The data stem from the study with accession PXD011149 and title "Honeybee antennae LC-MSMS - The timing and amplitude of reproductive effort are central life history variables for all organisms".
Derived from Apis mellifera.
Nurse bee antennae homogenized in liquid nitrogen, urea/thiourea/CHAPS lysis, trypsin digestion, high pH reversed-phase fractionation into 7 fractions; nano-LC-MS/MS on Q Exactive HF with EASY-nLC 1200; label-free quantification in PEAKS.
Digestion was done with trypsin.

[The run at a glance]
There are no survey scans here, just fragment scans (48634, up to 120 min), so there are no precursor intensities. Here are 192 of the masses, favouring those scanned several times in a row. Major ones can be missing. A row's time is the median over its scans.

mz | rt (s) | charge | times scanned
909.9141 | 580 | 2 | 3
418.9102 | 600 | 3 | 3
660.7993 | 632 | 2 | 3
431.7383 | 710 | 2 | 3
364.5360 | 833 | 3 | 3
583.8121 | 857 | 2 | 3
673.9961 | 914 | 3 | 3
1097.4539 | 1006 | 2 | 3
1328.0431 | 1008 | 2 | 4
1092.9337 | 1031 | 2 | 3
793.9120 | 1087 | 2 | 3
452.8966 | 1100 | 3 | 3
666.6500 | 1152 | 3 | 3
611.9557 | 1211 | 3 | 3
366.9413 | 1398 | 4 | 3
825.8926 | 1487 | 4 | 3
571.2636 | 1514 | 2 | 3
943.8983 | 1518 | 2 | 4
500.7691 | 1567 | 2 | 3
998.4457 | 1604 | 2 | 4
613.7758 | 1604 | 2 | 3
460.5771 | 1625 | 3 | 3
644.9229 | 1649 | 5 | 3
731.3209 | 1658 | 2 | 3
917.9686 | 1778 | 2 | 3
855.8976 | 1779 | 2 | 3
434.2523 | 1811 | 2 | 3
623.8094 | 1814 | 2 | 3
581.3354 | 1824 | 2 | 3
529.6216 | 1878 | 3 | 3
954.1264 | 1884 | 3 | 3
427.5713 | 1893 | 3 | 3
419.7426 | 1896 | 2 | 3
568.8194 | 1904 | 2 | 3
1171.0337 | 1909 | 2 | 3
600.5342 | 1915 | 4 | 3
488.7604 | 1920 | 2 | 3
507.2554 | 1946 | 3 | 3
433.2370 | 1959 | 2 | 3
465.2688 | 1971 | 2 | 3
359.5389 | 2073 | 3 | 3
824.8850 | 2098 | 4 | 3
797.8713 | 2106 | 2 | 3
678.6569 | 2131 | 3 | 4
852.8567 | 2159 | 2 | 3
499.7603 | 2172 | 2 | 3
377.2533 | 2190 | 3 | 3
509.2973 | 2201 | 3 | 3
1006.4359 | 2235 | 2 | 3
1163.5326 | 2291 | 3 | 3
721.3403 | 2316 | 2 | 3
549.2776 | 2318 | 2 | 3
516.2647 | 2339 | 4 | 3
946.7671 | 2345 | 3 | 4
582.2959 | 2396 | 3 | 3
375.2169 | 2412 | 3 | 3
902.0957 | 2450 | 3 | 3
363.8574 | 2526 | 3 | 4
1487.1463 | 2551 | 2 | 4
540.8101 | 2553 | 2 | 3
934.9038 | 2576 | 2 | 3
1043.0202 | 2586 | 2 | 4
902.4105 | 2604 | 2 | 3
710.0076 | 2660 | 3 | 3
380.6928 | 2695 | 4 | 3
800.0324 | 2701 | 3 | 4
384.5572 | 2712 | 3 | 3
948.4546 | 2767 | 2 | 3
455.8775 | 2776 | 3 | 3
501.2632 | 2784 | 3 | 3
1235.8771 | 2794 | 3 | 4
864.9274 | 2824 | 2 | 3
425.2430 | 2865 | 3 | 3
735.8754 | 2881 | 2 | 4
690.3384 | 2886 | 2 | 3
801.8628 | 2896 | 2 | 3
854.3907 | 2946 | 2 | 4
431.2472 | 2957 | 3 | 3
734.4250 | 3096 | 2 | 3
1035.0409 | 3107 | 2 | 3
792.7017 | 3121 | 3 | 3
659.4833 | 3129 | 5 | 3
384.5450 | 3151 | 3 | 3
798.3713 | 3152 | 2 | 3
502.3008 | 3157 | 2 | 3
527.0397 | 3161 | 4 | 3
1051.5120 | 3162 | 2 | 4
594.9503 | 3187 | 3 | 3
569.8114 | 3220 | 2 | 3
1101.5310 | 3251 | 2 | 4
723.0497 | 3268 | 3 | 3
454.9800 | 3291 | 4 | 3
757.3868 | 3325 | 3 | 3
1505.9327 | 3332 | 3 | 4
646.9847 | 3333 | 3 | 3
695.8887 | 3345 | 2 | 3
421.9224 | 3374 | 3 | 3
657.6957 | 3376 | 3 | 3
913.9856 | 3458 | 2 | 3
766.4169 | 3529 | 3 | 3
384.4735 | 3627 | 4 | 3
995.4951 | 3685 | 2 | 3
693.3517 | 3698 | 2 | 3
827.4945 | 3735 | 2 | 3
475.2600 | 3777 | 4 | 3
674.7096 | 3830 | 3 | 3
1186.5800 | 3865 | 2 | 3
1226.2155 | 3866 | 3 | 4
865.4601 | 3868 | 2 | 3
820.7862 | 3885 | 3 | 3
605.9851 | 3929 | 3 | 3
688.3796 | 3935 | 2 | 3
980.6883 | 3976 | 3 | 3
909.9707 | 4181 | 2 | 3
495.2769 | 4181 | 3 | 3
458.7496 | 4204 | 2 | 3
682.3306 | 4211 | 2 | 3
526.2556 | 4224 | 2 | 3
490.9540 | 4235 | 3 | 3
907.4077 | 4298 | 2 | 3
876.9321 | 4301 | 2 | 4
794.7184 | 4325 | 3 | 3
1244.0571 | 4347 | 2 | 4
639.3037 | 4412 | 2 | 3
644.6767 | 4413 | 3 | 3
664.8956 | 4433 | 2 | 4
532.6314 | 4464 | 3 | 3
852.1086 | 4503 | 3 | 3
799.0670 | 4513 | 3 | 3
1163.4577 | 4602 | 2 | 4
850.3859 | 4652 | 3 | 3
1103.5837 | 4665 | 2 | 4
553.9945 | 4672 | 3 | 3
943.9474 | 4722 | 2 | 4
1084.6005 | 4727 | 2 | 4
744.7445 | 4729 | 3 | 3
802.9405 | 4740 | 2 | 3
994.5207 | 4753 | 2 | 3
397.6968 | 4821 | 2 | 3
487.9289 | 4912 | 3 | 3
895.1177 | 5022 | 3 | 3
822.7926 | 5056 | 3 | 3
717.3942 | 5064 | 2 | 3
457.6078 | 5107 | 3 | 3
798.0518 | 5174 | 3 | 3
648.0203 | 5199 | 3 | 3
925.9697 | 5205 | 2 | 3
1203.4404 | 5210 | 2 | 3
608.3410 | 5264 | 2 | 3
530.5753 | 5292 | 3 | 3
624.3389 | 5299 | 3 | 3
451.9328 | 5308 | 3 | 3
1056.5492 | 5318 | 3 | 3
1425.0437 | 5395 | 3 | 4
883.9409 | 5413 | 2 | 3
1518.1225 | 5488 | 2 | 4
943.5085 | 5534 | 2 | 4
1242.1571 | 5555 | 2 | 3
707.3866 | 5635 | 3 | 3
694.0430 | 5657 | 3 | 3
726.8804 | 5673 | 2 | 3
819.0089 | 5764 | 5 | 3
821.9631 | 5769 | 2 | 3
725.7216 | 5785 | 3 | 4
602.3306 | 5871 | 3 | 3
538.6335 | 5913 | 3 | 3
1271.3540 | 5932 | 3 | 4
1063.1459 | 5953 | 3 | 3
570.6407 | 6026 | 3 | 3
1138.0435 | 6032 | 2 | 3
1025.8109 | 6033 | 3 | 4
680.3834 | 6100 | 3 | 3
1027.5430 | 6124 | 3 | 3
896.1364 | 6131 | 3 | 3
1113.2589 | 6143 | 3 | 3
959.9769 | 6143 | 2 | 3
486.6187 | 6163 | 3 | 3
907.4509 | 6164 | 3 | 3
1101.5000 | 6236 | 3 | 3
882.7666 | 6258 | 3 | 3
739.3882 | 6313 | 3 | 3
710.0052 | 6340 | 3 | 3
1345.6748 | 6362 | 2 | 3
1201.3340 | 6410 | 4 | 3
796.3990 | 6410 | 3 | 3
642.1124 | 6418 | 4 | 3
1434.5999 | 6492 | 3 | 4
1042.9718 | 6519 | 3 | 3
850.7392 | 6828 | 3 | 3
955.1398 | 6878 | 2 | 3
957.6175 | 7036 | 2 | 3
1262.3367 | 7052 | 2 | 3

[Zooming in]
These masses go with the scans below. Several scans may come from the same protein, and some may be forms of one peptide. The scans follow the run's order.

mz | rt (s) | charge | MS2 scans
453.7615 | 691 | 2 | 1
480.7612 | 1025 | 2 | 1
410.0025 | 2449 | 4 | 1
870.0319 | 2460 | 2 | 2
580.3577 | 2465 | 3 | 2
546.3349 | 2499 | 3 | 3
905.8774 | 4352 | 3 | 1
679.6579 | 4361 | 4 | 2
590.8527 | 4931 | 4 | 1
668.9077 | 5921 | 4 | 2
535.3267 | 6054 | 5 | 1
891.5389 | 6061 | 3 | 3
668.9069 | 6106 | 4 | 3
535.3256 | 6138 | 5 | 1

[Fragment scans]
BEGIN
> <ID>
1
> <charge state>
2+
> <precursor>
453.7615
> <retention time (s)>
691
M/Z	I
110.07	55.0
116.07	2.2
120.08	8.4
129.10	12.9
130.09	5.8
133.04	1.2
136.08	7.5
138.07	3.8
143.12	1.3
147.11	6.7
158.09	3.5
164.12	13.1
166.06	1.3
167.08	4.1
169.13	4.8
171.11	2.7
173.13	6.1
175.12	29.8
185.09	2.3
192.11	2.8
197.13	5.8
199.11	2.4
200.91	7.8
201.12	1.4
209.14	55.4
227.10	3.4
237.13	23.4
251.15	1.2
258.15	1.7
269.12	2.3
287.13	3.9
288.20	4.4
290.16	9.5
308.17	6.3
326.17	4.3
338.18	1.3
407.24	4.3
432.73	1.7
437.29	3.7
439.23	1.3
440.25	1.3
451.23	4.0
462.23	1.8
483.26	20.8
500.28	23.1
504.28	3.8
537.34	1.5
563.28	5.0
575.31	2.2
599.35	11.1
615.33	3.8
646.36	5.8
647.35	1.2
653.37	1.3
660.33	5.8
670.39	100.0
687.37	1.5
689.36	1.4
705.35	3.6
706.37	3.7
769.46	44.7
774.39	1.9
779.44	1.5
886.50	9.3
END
Likeliest peptide: HVAVPVER
Confidence: high
Protein: Tetra-peptide repeat homeobox protein 1 (100578625, A0A7M7GBH3)
Ion assignments: 110.07 -> immonium H, 143.12 -> internal VA-CO, 158.09 -> y1-NH3, 169.13 -> internal VP-CO, 171.11 -> internal VA, 175.12 -> y1, 197.13 -> internal VP, 209.14 -> a2, 237.13 -> b2, 287.13 -> y2-NH3, 290.16 -> b3-H2O, 308.17 -> b3, 326.17 -> internal PVE, 407.24 -> b4, 483.26 -> y4-NH3, 500.28 -> y4, 599.35 -> y5, 653.37 -> y6-NH3, 670.39 -> y6, 769.46 -> y7

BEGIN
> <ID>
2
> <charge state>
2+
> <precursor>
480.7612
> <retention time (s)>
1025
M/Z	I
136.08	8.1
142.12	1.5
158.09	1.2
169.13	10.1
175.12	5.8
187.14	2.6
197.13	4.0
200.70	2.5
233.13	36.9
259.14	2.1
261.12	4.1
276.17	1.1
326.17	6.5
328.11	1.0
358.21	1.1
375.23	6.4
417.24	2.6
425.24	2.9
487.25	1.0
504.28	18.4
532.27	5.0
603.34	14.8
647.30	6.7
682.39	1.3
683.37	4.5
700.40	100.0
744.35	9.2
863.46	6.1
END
Likeliest peptide: PYPVEVTR
Confidence: high
Protein: Tetra-peptide repeat homeobox protein 1 (100578625, A0A7M7GBH3)
Ion assignments: 136.08 -> immonium Y, 158.09 -> y1-NH3, 169.13 -> internal PV-CO, 175.12 -> y1, 197.13 -> internal PV, 233.13 -> a2, 259.14 -> y2-NH3, 261.12 -> b2, 276.17 -> y2, 326.17 -> internal PVE, 358.21 -> y3-NH3, 375.23 -> y3, 425.24 -> internal PVEV, 487.25 -> y4-NH3, 504.28 -> y4, 603.34 -> y5, 682.39 -> y6-H2O, 683.37 -> y6-NH3, 700.40 -> y6, 863.46 -> y7

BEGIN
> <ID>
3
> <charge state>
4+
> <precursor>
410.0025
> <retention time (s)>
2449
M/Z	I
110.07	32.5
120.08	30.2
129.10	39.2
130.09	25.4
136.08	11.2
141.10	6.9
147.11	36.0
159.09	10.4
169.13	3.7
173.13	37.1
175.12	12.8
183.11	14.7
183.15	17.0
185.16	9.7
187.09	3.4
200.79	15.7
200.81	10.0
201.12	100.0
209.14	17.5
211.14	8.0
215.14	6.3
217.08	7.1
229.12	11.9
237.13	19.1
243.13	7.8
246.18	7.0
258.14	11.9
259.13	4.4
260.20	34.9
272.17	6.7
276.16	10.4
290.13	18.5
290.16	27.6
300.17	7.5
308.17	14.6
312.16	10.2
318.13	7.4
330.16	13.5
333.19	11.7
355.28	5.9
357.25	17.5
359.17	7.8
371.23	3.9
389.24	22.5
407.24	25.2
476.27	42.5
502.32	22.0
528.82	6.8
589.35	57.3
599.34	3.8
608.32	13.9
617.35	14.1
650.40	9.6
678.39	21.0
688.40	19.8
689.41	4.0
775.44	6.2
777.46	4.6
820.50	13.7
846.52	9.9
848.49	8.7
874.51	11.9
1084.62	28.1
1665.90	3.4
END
Against scan 1, the neutral mass is about 730.47 Da heavier. The peaks in common include scan 1's b2, b3 and b4.
Likeliest peptide: HVAVPVERPVPVPIK
Confidence: high
Protein: Tetra-peptide repeat homeobox protein 1 (100578625, A0A7M7GBH3)
Ion assignments: 110.07 -> immonium H, 129.10 -> y1-H2O, 130.09 -> y1-NH3, 147.11 -> y1, 209.14 -> a2, 237.13 -> b2, 260.20 -> y2, 290.16 -> b3-H2O, 308.17 -> b3, 357.25 -> y3, 407.24 -> b4, 678.39 -> internal PVERPV, 1084.62 -> b10

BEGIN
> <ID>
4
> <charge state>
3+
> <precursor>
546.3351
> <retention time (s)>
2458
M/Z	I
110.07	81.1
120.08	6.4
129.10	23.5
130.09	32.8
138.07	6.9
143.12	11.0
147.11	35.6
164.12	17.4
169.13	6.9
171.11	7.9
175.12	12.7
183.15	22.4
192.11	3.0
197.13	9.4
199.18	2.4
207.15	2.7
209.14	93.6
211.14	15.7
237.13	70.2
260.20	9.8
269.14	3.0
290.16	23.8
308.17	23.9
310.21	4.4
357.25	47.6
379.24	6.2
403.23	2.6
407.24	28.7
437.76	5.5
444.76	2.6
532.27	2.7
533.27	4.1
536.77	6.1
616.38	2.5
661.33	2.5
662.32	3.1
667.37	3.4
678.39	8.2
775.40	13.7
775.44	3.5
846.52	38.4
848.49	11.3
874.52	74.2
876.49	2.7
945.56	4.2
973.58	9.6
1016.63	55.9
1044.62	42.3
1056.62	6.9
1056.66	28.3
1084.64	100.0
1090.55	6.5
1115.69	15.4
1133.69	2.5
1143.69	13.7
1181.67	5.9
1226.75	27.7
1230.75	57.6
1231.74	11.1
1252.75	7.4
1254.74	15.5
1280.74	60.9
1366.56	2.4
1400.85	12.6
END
Same neutral mass as scan 3, at another charge and at about the same time. Shared peaks include that scan's b2, b3, b4, b10, y1, y2 and y3.
Likeliest peptide: HVAVPVERPVPVPIK
Confidence: high
Protein: Tetra-peptide repeat homeobox protein 1 (100578625, A0A7M7GBH3)
Ion assignments: 110.07 -> immonium H, 129.10 -> y1-H2O, 130.09 -> y1-NH3, 143.12 -> internal VA-CO, 147.11 -> y1, 169.13 -> internal VP-CO, 171.11 -> internal VA, 183.15 -> internal PI-CO, 197.13 -> internal VP, 209.14 -> a2, 211.14 -> internal PI, 237.13 -> b2, 260.20 -> y2, 290.16 -> b3-H2O, 308.17 -> b3, 310.21 -> internal VPI, 357.25 -> y3, 379.24 -> a4, 407.24 -> b4, 444.76 -> b8++, 678.39 -> internal PVERPV, 1016.63 -> y9-H2O, 1084.64 -> b10, 1115.69 -> y10-H2O, 1133.69 -> y10, 1181.67 -> b11, 1230.75 -> y11, 1252.75 -> a12, 1280.74 -> b12, 1400.85 -> y13

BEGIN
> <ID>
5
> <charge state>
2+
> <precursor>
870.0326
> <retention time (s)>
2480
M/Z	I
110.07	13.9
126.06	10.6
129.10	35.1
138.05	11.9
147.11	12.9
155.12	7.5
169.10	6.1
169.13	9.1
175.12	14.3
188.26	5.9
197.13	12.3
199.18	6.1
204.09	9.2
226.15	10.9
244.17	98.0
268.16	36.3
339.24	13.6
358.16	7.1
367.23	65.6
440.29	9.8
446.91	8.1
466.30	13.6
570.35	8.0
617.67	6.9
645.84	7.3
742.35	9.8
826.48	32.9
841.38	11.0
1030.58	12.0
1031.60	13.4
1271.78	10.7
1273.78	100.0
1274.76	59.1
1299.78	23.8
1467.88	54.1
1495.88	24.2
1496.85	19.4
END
Likeliest peptide: VPVAVPVDRPVAVPVPK
Confidence: fairly high
Protein: Tetra-peptide repeat homeobox protein 1 (100578625, A0A7M7GBH3)
Ion assignments: 129.10 -> y1-H2O, 147.11 -> y1, 169.13 -> a2, 197.13 -> b2, 226.15 -> y2-H2O, 244.17 -> y2, 268.16 -> internal PVA, 367.23 -> b4, 440.29 -> y4, 466.30 -> b5, 1271.78 -> a13, 1273.78 -> y12, 1299.78 -> b13, 1495.88 -> b15

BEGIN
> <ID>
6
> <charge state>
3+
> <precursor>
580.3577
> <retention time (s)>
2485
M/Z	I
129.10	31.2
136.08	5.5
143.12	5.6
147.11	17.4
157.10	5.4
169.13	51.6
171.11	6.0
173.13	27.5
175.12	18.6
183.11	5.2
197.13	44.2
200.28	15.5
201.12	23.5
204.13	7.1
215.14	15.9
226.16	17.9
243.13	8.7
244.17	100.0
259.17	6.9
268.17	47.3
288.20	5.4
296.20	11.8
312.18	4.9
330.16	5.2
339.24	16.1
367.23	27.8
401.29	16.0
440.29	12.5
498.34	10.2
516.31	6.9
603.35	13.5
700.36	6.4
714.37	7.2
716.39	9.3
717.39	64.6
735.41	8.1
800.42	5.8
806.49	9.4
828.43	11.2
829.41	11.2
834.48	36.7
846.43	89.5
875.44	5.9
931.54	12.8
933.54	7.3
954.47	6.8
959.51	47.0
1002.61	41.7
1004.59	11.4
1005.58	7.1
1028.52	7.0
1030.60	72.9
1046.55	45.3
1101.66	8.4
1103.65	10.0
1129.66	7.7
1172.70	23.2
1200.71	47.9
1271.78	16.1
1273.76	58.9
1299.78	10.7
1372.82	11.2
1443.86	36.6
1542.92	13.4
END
The same neutral mass as scan 5, at another charge and at about the same time. Shared peaks include that scan's b2, b4, b13, y1, y2, y4 and y12.
Likeliest peptide: VPVAVPVDRPVAVPVPK
Confidence: high
Protein: Tetra-peptide repeat homeobox protein 1 (100578625, A0A7M7GBH3)
Ion assignments: 129.10 -> y1-H2O, 147.11 -> y1, 169.13 -> a2, 197.13 -> b2, 226.16 -> y2-H2O, 244.17 -> y2, 268.17 -> internal PVA, 296.20 -> b3, 339.24 -> a4, 367.23 -> b4, 440.29 -> y4, 1002.61 -> a10, 1030.60 -> b10, 1200.71 -> b12, 1271.78 -> a13, 1273.76 -> y12, 1299.78 -> b13, 1372.82 -> y13, 1443.86 -> y14, 1542.92 -> y15

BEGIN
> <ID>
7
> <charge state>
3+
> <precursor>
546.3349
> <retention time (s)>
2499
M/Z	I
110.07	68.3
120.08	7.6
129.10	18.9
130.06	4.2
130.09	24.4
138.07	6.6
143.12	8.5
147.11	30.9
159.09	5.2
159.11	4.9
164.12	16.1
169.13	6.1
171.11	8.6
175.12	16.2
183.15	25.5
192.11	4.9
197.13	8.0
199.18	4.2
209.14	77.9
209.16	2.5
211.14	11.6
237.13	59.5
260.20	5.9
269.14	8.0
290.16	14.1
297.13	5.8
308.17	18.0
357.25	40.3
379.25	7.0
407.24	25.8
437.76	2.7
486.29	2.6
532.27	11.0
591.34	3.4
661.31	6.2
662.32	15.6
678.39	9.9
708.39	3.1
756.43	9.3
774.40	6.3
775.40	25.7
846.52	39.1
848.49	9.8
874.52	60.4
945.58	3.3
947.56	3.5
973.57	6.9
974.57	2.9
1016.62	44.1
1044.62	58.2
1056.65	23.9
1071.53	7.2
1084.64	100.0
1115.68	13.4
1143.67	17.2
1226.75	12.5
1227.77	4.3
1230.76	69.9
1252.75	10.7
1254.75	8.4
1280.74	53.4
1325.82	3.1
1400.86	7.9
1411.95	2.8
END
Same precursor as scan 4. The peaks in common include that scan's b3, b4, b12, y1, y2, y3, y11 and y13.
Likeliest peptide: HVAVPVERPVPVPIK
Confidence: high
Protein: Tetra-peptide repeat homeobox protein 1 (100578625, A0A7M7GBH3)
Ion assignments: 110.07 -> immonium H, 129.10 -> y1-H2O, 130.09 -> y1-NH3, 143.12 -> internal VA-CO, 147.11 -> y1, 169.13 -> internal VP-CO, 171.11 -> internal VA, 183.15 -> internal PI-CO, 197.13 -> internal VP, 209.14 -> a2, 211.14 -> internal PI, 237.13 -> b2, 260.20 -> y2, 290.16 -> b3-H2O, 308.17 -> b3, 357.25 -> y3, 379.25 -> a4, 407.24 -> b4, 591.34 -> b11++, 678.39 -> internal PVERPV, 1016.62 -> y9-H2O, 1230.76 -> y11, 1252.75 -> a12, 1280.74 -> b12, 1400.86 -> y13

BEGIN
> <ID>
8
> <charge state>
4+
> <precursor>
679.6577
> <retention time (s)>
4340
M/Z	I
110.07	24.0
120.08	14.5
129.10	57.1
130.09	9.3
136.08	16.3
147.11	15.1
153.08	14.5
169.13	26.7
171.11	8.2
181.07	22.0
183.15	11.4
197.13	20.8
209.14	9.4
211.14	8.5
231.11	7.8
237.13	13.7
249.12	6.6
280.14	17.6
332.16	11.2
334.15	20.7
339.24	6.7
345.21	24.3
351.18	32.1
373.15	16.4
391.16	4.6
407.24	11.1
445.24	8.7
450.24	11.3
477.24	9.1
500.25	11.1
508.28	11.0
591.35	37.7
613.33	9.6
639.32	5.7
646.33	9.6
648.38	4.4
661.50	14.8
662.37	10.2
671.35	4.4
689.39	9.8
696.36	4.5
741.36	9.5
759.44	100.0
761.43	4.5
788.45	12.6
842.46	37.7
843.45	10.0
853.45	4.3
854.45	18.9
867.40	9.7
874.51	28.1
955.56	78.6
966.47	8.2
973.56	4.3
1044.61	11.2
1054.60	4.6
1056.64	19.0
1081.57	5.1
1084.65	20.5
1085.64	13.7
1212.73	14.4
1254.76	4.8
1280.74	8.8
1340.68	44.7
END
Likeliest peptide: (carb)-HVAVPVERPVPVPIKVPVPAPYAIK
Confidence: low
Protein: Tetra-peptide repeat homeobox protein 1 (100578625, A0A7M7GBH3), if the peptide is right
Ion assignments: 110.07 -> immonium H, 129.10 -> y1-H2O, 130.09 -> y1-NH3, 136.08 -> immonium Y, 147.11 -> y1, 153.08 -> a1, 181.07 -> b1, 280.14 -> b2, 332.16 -> internal APY, 339.24 -> internal PIK, 351.18 -> b3, 445.24 -> internal PYAI, 450.24 -> b4, 591.35 -> y5, 613.33 -> internal PAPYAI, 662.37 -> b12++, 759.44 -> y7, 955.56 -> y9

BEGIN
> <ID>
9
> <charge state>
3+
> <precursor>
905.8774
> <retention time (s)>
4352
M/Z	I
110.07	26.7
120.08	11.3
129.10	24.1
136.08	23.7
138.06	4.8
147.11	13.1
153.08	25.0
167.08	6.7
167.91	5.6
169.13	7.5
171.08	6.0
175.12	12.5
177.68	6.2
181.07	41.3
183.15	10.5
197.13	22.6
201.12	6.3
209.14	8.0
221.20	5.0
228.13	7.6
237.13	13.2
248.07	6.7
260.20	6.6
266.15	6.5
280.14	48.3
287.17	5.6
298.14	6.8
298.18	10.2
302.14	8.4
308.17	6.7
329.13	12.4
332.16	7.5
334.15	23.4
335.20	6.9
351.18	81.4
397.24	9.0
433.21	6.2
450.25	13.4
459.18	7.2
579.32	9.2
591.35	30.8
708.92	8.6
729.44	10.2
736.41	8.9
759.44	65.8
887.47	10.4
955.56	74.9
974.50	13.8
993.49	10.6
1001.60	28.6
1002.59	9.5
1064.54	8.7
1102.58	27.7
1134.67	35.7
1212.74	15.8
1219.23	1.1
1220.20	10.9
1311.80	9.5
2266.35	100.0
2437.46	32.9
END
Likeliest peptide: (carb)-HVAVPVERPVPVPIKVPVPAPYAIK
Confidence: low
Protein: Tetra-peptide repeat homeobox protein 1 (100578625, A0A7M7GBH3), if the peptide is right
Ion assignments: 110.07 -> immonium H, 129.10 -> y1-H2O, 136.08 -> immonium Y, 147.11 -> y1, 153.08 -> a1, 169.13 -> internal VP-CO, 181.07 -> b1, 197.13 -> internal VP, 260.20 -> y2, 266.15 -> internal PAP, 280.14 -> b2, 332.16 -> internal APY, 351.18 -> b3, 450.25 -> b4, 591.35 -> y5, 759.44 -> y7, 955.56 -> y9, 1220.20 -> b23-NH3++, 2266.35 -> y21

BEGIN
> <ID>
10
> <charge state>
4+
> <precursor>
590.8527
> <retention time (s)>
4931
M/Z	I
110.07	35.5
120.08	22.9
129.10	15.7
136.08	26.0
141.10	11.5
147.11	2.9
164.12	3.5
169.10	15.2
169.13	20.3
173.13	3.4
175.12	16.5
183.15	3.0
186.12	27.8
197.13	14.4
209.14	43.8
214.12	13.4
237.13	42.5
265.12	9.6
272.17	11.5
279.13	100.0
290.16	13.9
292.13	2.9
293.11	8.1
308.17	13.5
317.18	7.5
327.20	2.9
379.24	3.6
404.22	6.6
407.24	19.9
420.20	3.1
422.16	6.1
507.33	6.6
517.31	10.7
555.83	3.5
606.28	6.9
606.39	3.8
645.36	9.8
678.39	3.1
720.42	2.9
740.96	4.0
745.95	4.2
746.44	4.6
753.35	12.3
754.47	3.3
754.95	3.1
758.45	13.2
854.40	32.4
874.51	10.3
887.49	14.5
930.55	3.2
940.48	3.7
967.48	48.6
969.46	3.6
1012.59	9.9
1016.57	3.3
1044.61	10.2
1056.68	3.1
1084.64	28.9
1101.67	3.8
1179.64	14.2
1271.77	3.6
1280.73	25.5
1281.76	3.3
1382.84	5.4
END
Against scan 4, this peptide measures about 723.40 Da heavier. Shared peaks include scan 4's b2, b3 and b4.
Likeliest peptide: HVAVPVERPVPVPIKVPVPAPY
Confidence: fairly high
Protein: Tetra-peptide repeat homeobox protein 1 (100578625, A0A7M7GBH3)
Ion assignments: 110.07 -> immonium H, 136.08 -> immonium Y, 141.10 -> internal PA-CO, 169.10 -> internal PA, 169.13 -> internal VP-CO, 197.13 -> internal VP, 209.14 -> a2, 237.13 -> b2, 279.13 -> y2, 290.16 -> b3-H2O, 308.17 -> b3, 379.24 -> a4, 407.24 -> b4, 678.39 -> internal PVERPV, 745.95 -> b14++

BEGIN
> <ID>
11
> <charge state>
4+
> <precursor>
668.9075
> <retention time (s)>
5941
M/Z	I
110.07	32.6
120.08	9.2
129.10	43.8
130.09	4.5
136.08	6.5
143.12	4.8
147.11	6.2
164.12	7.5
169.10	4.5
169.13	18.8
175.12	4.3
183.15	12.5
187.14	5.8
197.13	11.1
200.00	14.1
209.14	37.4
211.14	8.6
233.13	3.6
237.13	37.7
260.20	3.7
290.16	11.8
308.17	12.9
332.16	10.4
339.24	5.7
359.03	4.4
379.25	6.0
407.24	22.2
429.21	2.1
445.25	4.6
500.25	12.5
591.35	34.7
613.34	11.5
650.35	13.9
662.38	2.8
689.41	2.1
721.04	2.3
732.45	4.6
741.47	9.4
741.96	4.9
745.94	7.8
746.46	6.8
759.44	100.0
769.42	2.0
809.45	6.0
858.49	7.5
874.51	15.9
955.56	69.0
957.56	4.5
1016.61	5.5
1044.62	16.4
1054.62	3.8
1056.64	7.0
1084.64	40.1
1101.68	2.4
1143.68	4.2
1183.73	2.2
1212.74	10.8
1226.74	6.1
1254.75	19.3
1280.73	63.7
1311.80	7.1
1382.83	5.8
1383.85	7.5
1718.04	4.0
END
Against scan 10, the neutral mass is about 312.22 Da heavier. The peaks in common include scan 10's b2, b3, b4 and b14++. Moved by the same mass: scan 10's y2 to 591.35 (y5 here).
Likeliest peptide: HVAVPVERPVPVPIKVPVPAPYAIK
Confidence: high
Protein: Tetra-peptide repeat homeobox protein 1 (100578625, A0A7M7GBH3)
Ion assignments: 110.07 -> immonium H, 129.10 -> y1-H2O, 130.09 -> y1-NH3, 136.08 -> immonium Y, 147.11 -> y1, 169.10 -> internal PA, 169.13 -> internal VP-CO, 183.15 -> internal PI-CO, 197.13 -> internal VP, 209.14 -> a2, 211.14 -> internal PI, 237.13 -> b2, 260.20 -> y2, 290.16 -> b3-H2O, 308.17 -> b3, 332.16 -> internal APY, 339.24 -> internal PIK, 379.25 -> a4, 407.24 -> b4, 429.21 -> internal PAPY, 445.25 -> internal PYAI, 500.25 -> internal PAPYA, 591.35 -> y5, 613.34 -> internal PAPYAI, 662.38 -> y6, 689.41 -> b13++, 745.94 -> b14++, 759.44 -> y7, 955.56 -> y9, 1054.62 -> y10, 1254.75 -> b24-H2O++, 1718.04 -> b16

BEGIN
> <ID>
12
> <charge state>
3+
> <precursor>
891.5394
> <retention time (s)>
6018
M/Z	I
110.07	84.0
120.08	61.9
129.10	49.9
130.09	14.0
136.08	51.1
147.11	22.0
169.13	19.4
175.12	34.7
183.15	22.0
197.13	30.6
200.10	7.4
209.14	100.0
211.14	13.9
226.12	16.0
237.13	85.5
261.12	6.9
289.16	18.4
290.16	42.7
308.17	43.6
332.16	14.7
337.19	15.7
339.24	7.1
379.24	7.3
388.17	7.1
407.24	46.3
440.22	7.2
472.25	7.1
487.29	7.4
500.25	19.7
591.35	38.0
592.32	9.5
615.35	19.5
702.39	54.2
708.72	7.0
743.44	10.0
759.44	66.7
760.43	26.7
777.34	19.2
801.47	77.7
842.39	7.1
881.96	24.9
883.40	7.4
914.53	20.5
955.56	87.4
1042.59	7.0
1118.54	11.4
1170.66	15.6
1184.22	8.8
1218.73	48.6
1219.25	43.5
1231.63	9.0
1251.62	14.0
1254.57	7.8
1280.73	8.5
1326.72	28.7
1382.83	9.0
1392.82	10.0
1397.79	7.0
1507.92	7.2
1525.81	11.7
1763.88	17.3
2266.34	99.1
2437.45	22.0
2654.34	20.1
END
The same neutral mass as scan 11, at another charge. Recurring here: scan 11's b2, b3, b4, y1, y5, y7 and y9.
Likeliest peptide: HVAVPVERPVPVPIKVPVPAPYAIK
Confidence: fairly high
Protein: Tetra-peptide repeat homeobox protein 1 (100578625, A0A7M7GBH3)
Ion assignments: 110.07 -> immonium H, 129.10 -> y1-H2O, 130.09 -> y1-NH3, 136.08 -> immonium Y, 147.11 -> y1, 169.13 -> internal VP-CO, 183.15 -> internal PI-CO, 197.13 -> internal VP, 209.14 -> a2, 211.14 -> internal PI, 237.13 -> b2, 261.12 -> internal PY, 290.16 -> b3-H2O, 308.17 -> b3, 332.16 -> internal APY, 339.24 -> internal PIK, 379.24 -> a4, 407.24 -> b4, 500.25 -> internal PAPYA, 591.35 -> y5, 759.44 -> y7, 801.47 -> b15-NH3++, 955.56 -> y9, 1218.73 -> y23++, 1280.73 -> b12, 2266.34 -> y21

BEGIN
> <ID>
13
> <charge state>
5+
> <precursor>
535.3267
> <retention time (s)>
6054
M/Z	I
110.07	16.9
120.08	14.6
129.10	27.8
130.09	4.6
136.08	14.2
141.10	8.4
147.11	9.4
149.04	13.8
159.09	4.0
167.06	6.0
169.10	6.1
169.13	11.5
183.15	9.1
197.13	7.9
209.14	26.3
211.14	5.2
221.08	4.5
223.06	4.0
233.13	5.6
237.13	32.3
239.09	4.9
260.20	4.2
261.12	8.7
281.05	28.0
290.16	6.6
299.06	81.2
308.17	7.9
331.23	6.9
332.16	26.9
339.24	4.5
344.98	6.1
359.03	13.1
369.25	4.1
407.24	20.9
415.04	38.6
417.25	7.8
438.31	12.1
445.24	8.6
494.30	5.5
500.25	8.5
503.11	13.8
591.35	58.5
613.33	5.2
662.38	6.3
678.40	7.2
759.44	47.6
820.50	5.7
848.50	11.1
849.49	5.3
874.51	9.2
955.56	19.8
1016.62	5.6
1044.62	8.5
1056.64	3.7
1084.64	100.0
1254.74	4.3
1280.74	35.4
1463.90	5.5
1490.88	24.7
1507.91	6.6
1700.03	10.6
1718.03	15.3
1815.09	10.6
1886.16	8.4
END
The same neutral mass as scan 12, at another charge. Shared peaks include scan 12's b2, b3, b4, b12, y1, y5, y7 and y9.
Likeliest peptide: HVAVPVERPVPVPIKVPVPAPYAIK
Confidence: high
Protein: Tetra-peptide repeat homeobox protein 1 (100578625, A0A7M7GBH3)
Ion assignments: 110.07 -> immonium H, 129.10 -> y1-H2O, 130.09 -> y1-NH3, 136.08 -> immonium Y, 141.10 -> internal PA-CO, 147.11 -> y1, 169.10 -> internal PA, 169.13 -> internal VP-CO, 183.15 -> internal PI-CO, 197.13 -> internal VP, 209.14 -> a2, 211.14 -> internal PI, 233.13 -> internal PY-CO, 237.13 -> b2, 260.20 -> y2, 261.12 -> internal PY, 290.16 -> b3-H2O, 308.17 -> b3, 331.23 -> y3, 332.16 -> internal APY, 339.24 -> internal PIK, 407.24 -> b4, 438.31 -> internal VPIK, 445.24 -> internal PYAI, 494.30 -> y4, 500.25 -> internal PAPYA, 591.35 -> y5, 613.33 -> internal PAPYAI, 662.38 -> y6, 678.40 -> internal PVERPV, 759.44 -> y7, 955.56 -> y9, 1254.74 -> b24-H2O++, 1280.74 -> b12, 1490.88 -> b14, 1700.03 -> b16-H2O, 1815.09 -> b17

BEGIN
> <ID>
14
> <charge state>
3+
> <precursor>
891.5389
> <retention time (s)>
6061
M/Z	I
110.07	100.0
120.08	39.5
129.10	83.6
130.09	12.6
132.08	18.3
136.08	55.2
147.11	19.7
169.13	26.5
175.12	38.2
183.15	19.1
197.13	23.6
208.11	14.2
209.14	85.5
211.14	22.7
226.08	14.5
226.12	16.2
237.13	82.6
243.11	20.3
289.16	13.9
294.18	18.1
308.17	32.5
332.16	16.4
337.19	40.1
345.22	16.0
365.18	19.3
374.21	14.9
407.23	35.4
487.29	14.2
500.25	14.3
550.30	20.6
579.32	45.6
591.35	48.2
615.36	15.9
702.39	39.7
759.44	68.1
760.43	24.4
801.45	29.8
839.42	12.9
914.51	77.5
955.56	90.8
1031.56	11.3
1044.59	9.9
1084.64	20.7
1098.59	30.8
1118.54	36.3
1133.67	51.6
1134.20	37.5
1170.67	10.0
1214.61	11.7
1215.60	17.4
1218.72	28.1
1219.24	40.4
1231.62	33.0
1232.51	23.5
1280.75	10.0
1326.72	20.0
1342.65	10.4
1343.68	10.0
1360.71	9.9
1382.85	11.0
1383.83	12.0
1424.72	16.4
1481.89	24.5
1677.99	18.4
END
Same precursor as scan 12. Shared peaks include that scan's b2, b3, b12, y1, y5, y7 and y9.
Likeliest peptide: HVAVPVERPVPVPIKVPVPAPYAIK
Confidence: fairly high
Protein: Tetra-peptide repeat homeobox protein 1 (100578625, A0A7M7GBH3)
Ion assignments: 110.07 -> immonium H, 129.10 -> y1-H2O, 130.09 -> y1-NH3, 136.08 -> immonium Y, 147.11 -> y1, 209.14 -> a2, 237.13 -> b2, 294.18 -> internal PVP, 308.17 -> b3, 332.16 -> internal APY, 500.25 -> internal PAPYA, 591.35 -> y5, 759.44 -> y7, 955.56 -> y9, 1280.75 -> b12

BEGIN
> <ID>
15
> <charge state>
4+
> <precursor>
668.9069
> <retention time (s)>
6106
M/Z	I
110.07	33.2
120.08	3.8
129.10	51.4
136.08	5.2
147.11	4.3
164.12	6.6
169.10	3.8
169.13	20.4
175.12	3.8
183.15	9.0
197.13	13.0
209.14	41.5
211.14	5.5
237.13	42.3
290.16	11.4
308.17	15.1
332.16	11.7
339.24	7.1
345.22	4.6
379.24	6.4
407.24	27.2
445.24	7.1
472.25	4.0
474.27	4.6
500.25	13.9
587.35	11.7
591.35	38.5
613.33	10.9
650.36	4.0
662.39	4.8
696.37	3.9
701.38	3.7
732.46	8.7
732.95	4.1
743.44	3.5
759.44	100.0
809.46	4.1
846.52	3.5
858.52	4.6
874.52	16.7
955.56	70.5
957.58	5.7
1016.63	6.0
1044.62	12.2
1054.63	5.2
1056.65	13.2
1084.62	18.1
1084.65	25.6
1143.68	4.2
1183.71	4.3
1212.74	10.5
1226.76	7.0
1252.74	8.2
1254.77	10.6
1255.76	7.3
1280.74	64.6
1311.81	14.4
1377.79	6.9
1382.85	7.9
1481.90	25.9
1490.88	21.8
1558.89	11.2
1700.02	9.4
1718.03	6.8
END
Same neutral mass as scan 13, in a different charge state. The peaks in common include that scan's b4, b12, b14, y1, y5, y6, y7 and y9.
Likeliest peptide: HVAVPVERPVPVPIKVPVPAPYAIK
Confidence: high
Protein: Tetra-peptide repeat homeobox protein 1 (100578625, A0A7M7GBH3)
Ion assignments: 110.07 -> immonium H, 129.10 -> y1-H2O, 136.08 -> immonium Y, 147.11 -> y1, 169.10 -> internal PA, 169.13 -> internal VP-CO, 183.15 -> internal PI-CO, 197.13 -> internal VP, 209.14 -> a2, 211.14 -> internal PI, 237.13 -> b2, 290.16 -> b3-H2O, 308.17 -> b3, 332.16 -> internal APY, 339.24 -> internal PIK, 379.24 -> a4, 407.24 -> b4, 445.24 -> internal PYAI, 500.25 -> internal PAPYA, 591.35 -> y5, 613.33 -> internal PAPYAI, 662.39 -> y6, 759.44 -> y7, 955.56 -> y9, 1054.63 -> y10, 1084.62 -> b10, 1252.74 -> a12, 1280.74 -> b12, 1377.79 -> b13, 1490.88 -> b14, 1700.02 -> b16-H2O

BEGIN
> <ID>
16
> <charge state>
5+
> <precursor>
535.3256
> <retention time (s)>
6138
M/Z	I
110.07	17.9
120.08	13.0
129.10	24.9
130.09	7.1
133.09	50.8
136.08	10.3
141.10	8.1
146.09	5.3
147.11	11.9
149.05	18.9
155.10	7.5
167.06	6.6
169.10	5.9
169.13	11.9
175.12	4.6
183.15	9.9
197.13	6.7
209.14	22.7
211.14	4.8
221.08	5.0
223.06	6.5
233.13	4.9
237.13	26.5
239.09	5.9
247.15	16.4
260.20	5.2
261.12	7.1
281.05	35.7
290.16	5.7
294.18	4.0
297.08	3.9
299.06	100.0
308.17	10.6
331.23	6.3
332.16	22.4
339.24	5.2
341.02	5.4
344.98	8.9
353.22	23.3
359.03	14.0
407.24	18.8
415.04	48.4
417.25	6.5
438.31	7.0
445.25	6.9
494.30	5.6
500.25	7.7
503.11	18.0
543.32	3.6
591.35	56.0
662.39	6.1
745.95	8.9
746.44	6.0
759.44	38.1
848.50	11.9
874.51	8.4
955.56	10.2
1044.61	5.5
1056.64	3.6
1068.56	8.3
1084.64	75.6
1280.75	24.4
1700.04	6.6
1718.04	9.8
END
Same neutral mass as scan 14, at another charge. Recurring here: that scan's b2, b3, b12, y1, y5, y7 and y9.
Likeliest peptide: HVAVPVERPVPVPIKVPVPAPYAIK
Confidence: high
Protein: Tetra-peptide repeat homeobox protein 1 (100578625, A0A7M7GBH3)
Ion assignments: 110.07 -> immonium H, 129.10 -> y1-H2O, 130.09 -> y1-NH3, 136.08 -> immonium Y, 147.11 -> y1, 209.14 -> a2, 237.13 -> b2, 260.20 -> y2, 290.16 -> b3-H2O, 294.18 -> internal PVP, 308.17 -> b3, 331.23 -> y3, 332.16 -> internal APY, 339.24 -> internal PIK, 407.24 -> b4, 438.31 -> internal VPIK, 445.25 -> internal PYAI, 494.30 -> y4, 500.25 -> internal PAPYA, 591.35 -> y5, 662.39 -> y6, 745.95 -> b14++, 759.44 -> y7, 955.56 -> y9, 1056.64 -> a10, 1084.64 -> b10, 1280.75 -> b12, 1700.04 -> b16-H2O, 1718.04 -> b16

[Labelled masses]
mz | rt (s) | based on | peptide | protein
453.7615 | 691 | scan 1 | HVAVPVER | Tetra-peptide repeat homeobox protein 1 (A0A7M7GBH3)
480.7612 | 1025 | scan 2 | PYPVEVTR | Tetra-peptide repeat homeobox protein 1 (A0A7M7GBH3)
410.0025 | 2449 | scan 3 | HVAVPVERPVPVPIK | Tetra-peptide repeat homeobox protein 1 (A0A7M7GBH3)
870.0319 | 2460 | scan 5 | VPVAVPVDRPVAVPVPK | Tetra-peptide repeat homeobox protein 1 (A0A7M7GBH3)
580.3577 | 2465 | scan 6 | VPVAVPVDRPVAVPVPK | Tetra-peptide repeat homeobox protein 1 (A0A7M7GBH3)
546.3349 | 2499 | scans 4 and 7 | HVAVPVERPVPVPIK | Tetra-peptide repeat homeobox protein 1 (A0A7M7GBH3)
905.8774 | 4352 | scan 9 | (carb)-HVAVPVERPVPVPIKVPVPAPYAIK (only a guess) | Tetra-peptide repeat homeobox protein 1 (A0A7M7GBH3), if the peptide is right
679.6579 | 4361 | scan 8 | (carb)-HVAVPVERPVPVPIKVPVPAPYAIK (only a guess) | Tetra-peptide repeat homeobox protein 1 (A0A7M7GBH3), if the peptide is right
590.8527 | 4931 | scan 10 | HVAVPVERPVPVPIKVPVPAPY | Tetra-peptide repeat homeobox protein 1 (A0A7M7GBH3)
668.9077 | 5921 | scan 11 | HVAVPVERPVPVPIKVPVPAPYAIK | Tetra-peptide repeat homeobox protein 1 (A0A7M7GBH3)
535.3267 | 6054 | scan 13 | HVAVPVERPVPVPIKVPVPAPYAIK | Tetra-peptide repeat homeobox protein 1 (A0A7M7GBH3)
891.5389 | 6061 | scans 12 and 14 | HVAVPVERPVPVPIKVPVPAPYAIK | Tetra-peptide repeat homeobox protein 1 (A0A7M7GBH3)
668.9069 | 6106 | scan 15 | HVAVPVERPVPVPIKVPVPAPYAIK | Tetra-peptide repeat homeobox protein 1 (A0A7M7GBH3)
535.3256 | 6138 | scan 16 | HVAVPVERPVPVPIKVPVPAPYAIK | Tetra-peptide repeat homeobox protein 1 (A0A7M7GBH3)

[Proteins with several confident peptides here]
- Scans 1, 2, 3, 4, 5, 6, 7, 10, 11, 12, 13, 14, 15 and 16: 6 peptides of Tetra-peptide repeat homeobox protein 1 (100578625, A0A7M7GBH3). These scans cover residues 78-127 of its 166 residues. Scans 8 and 9 may belong here too.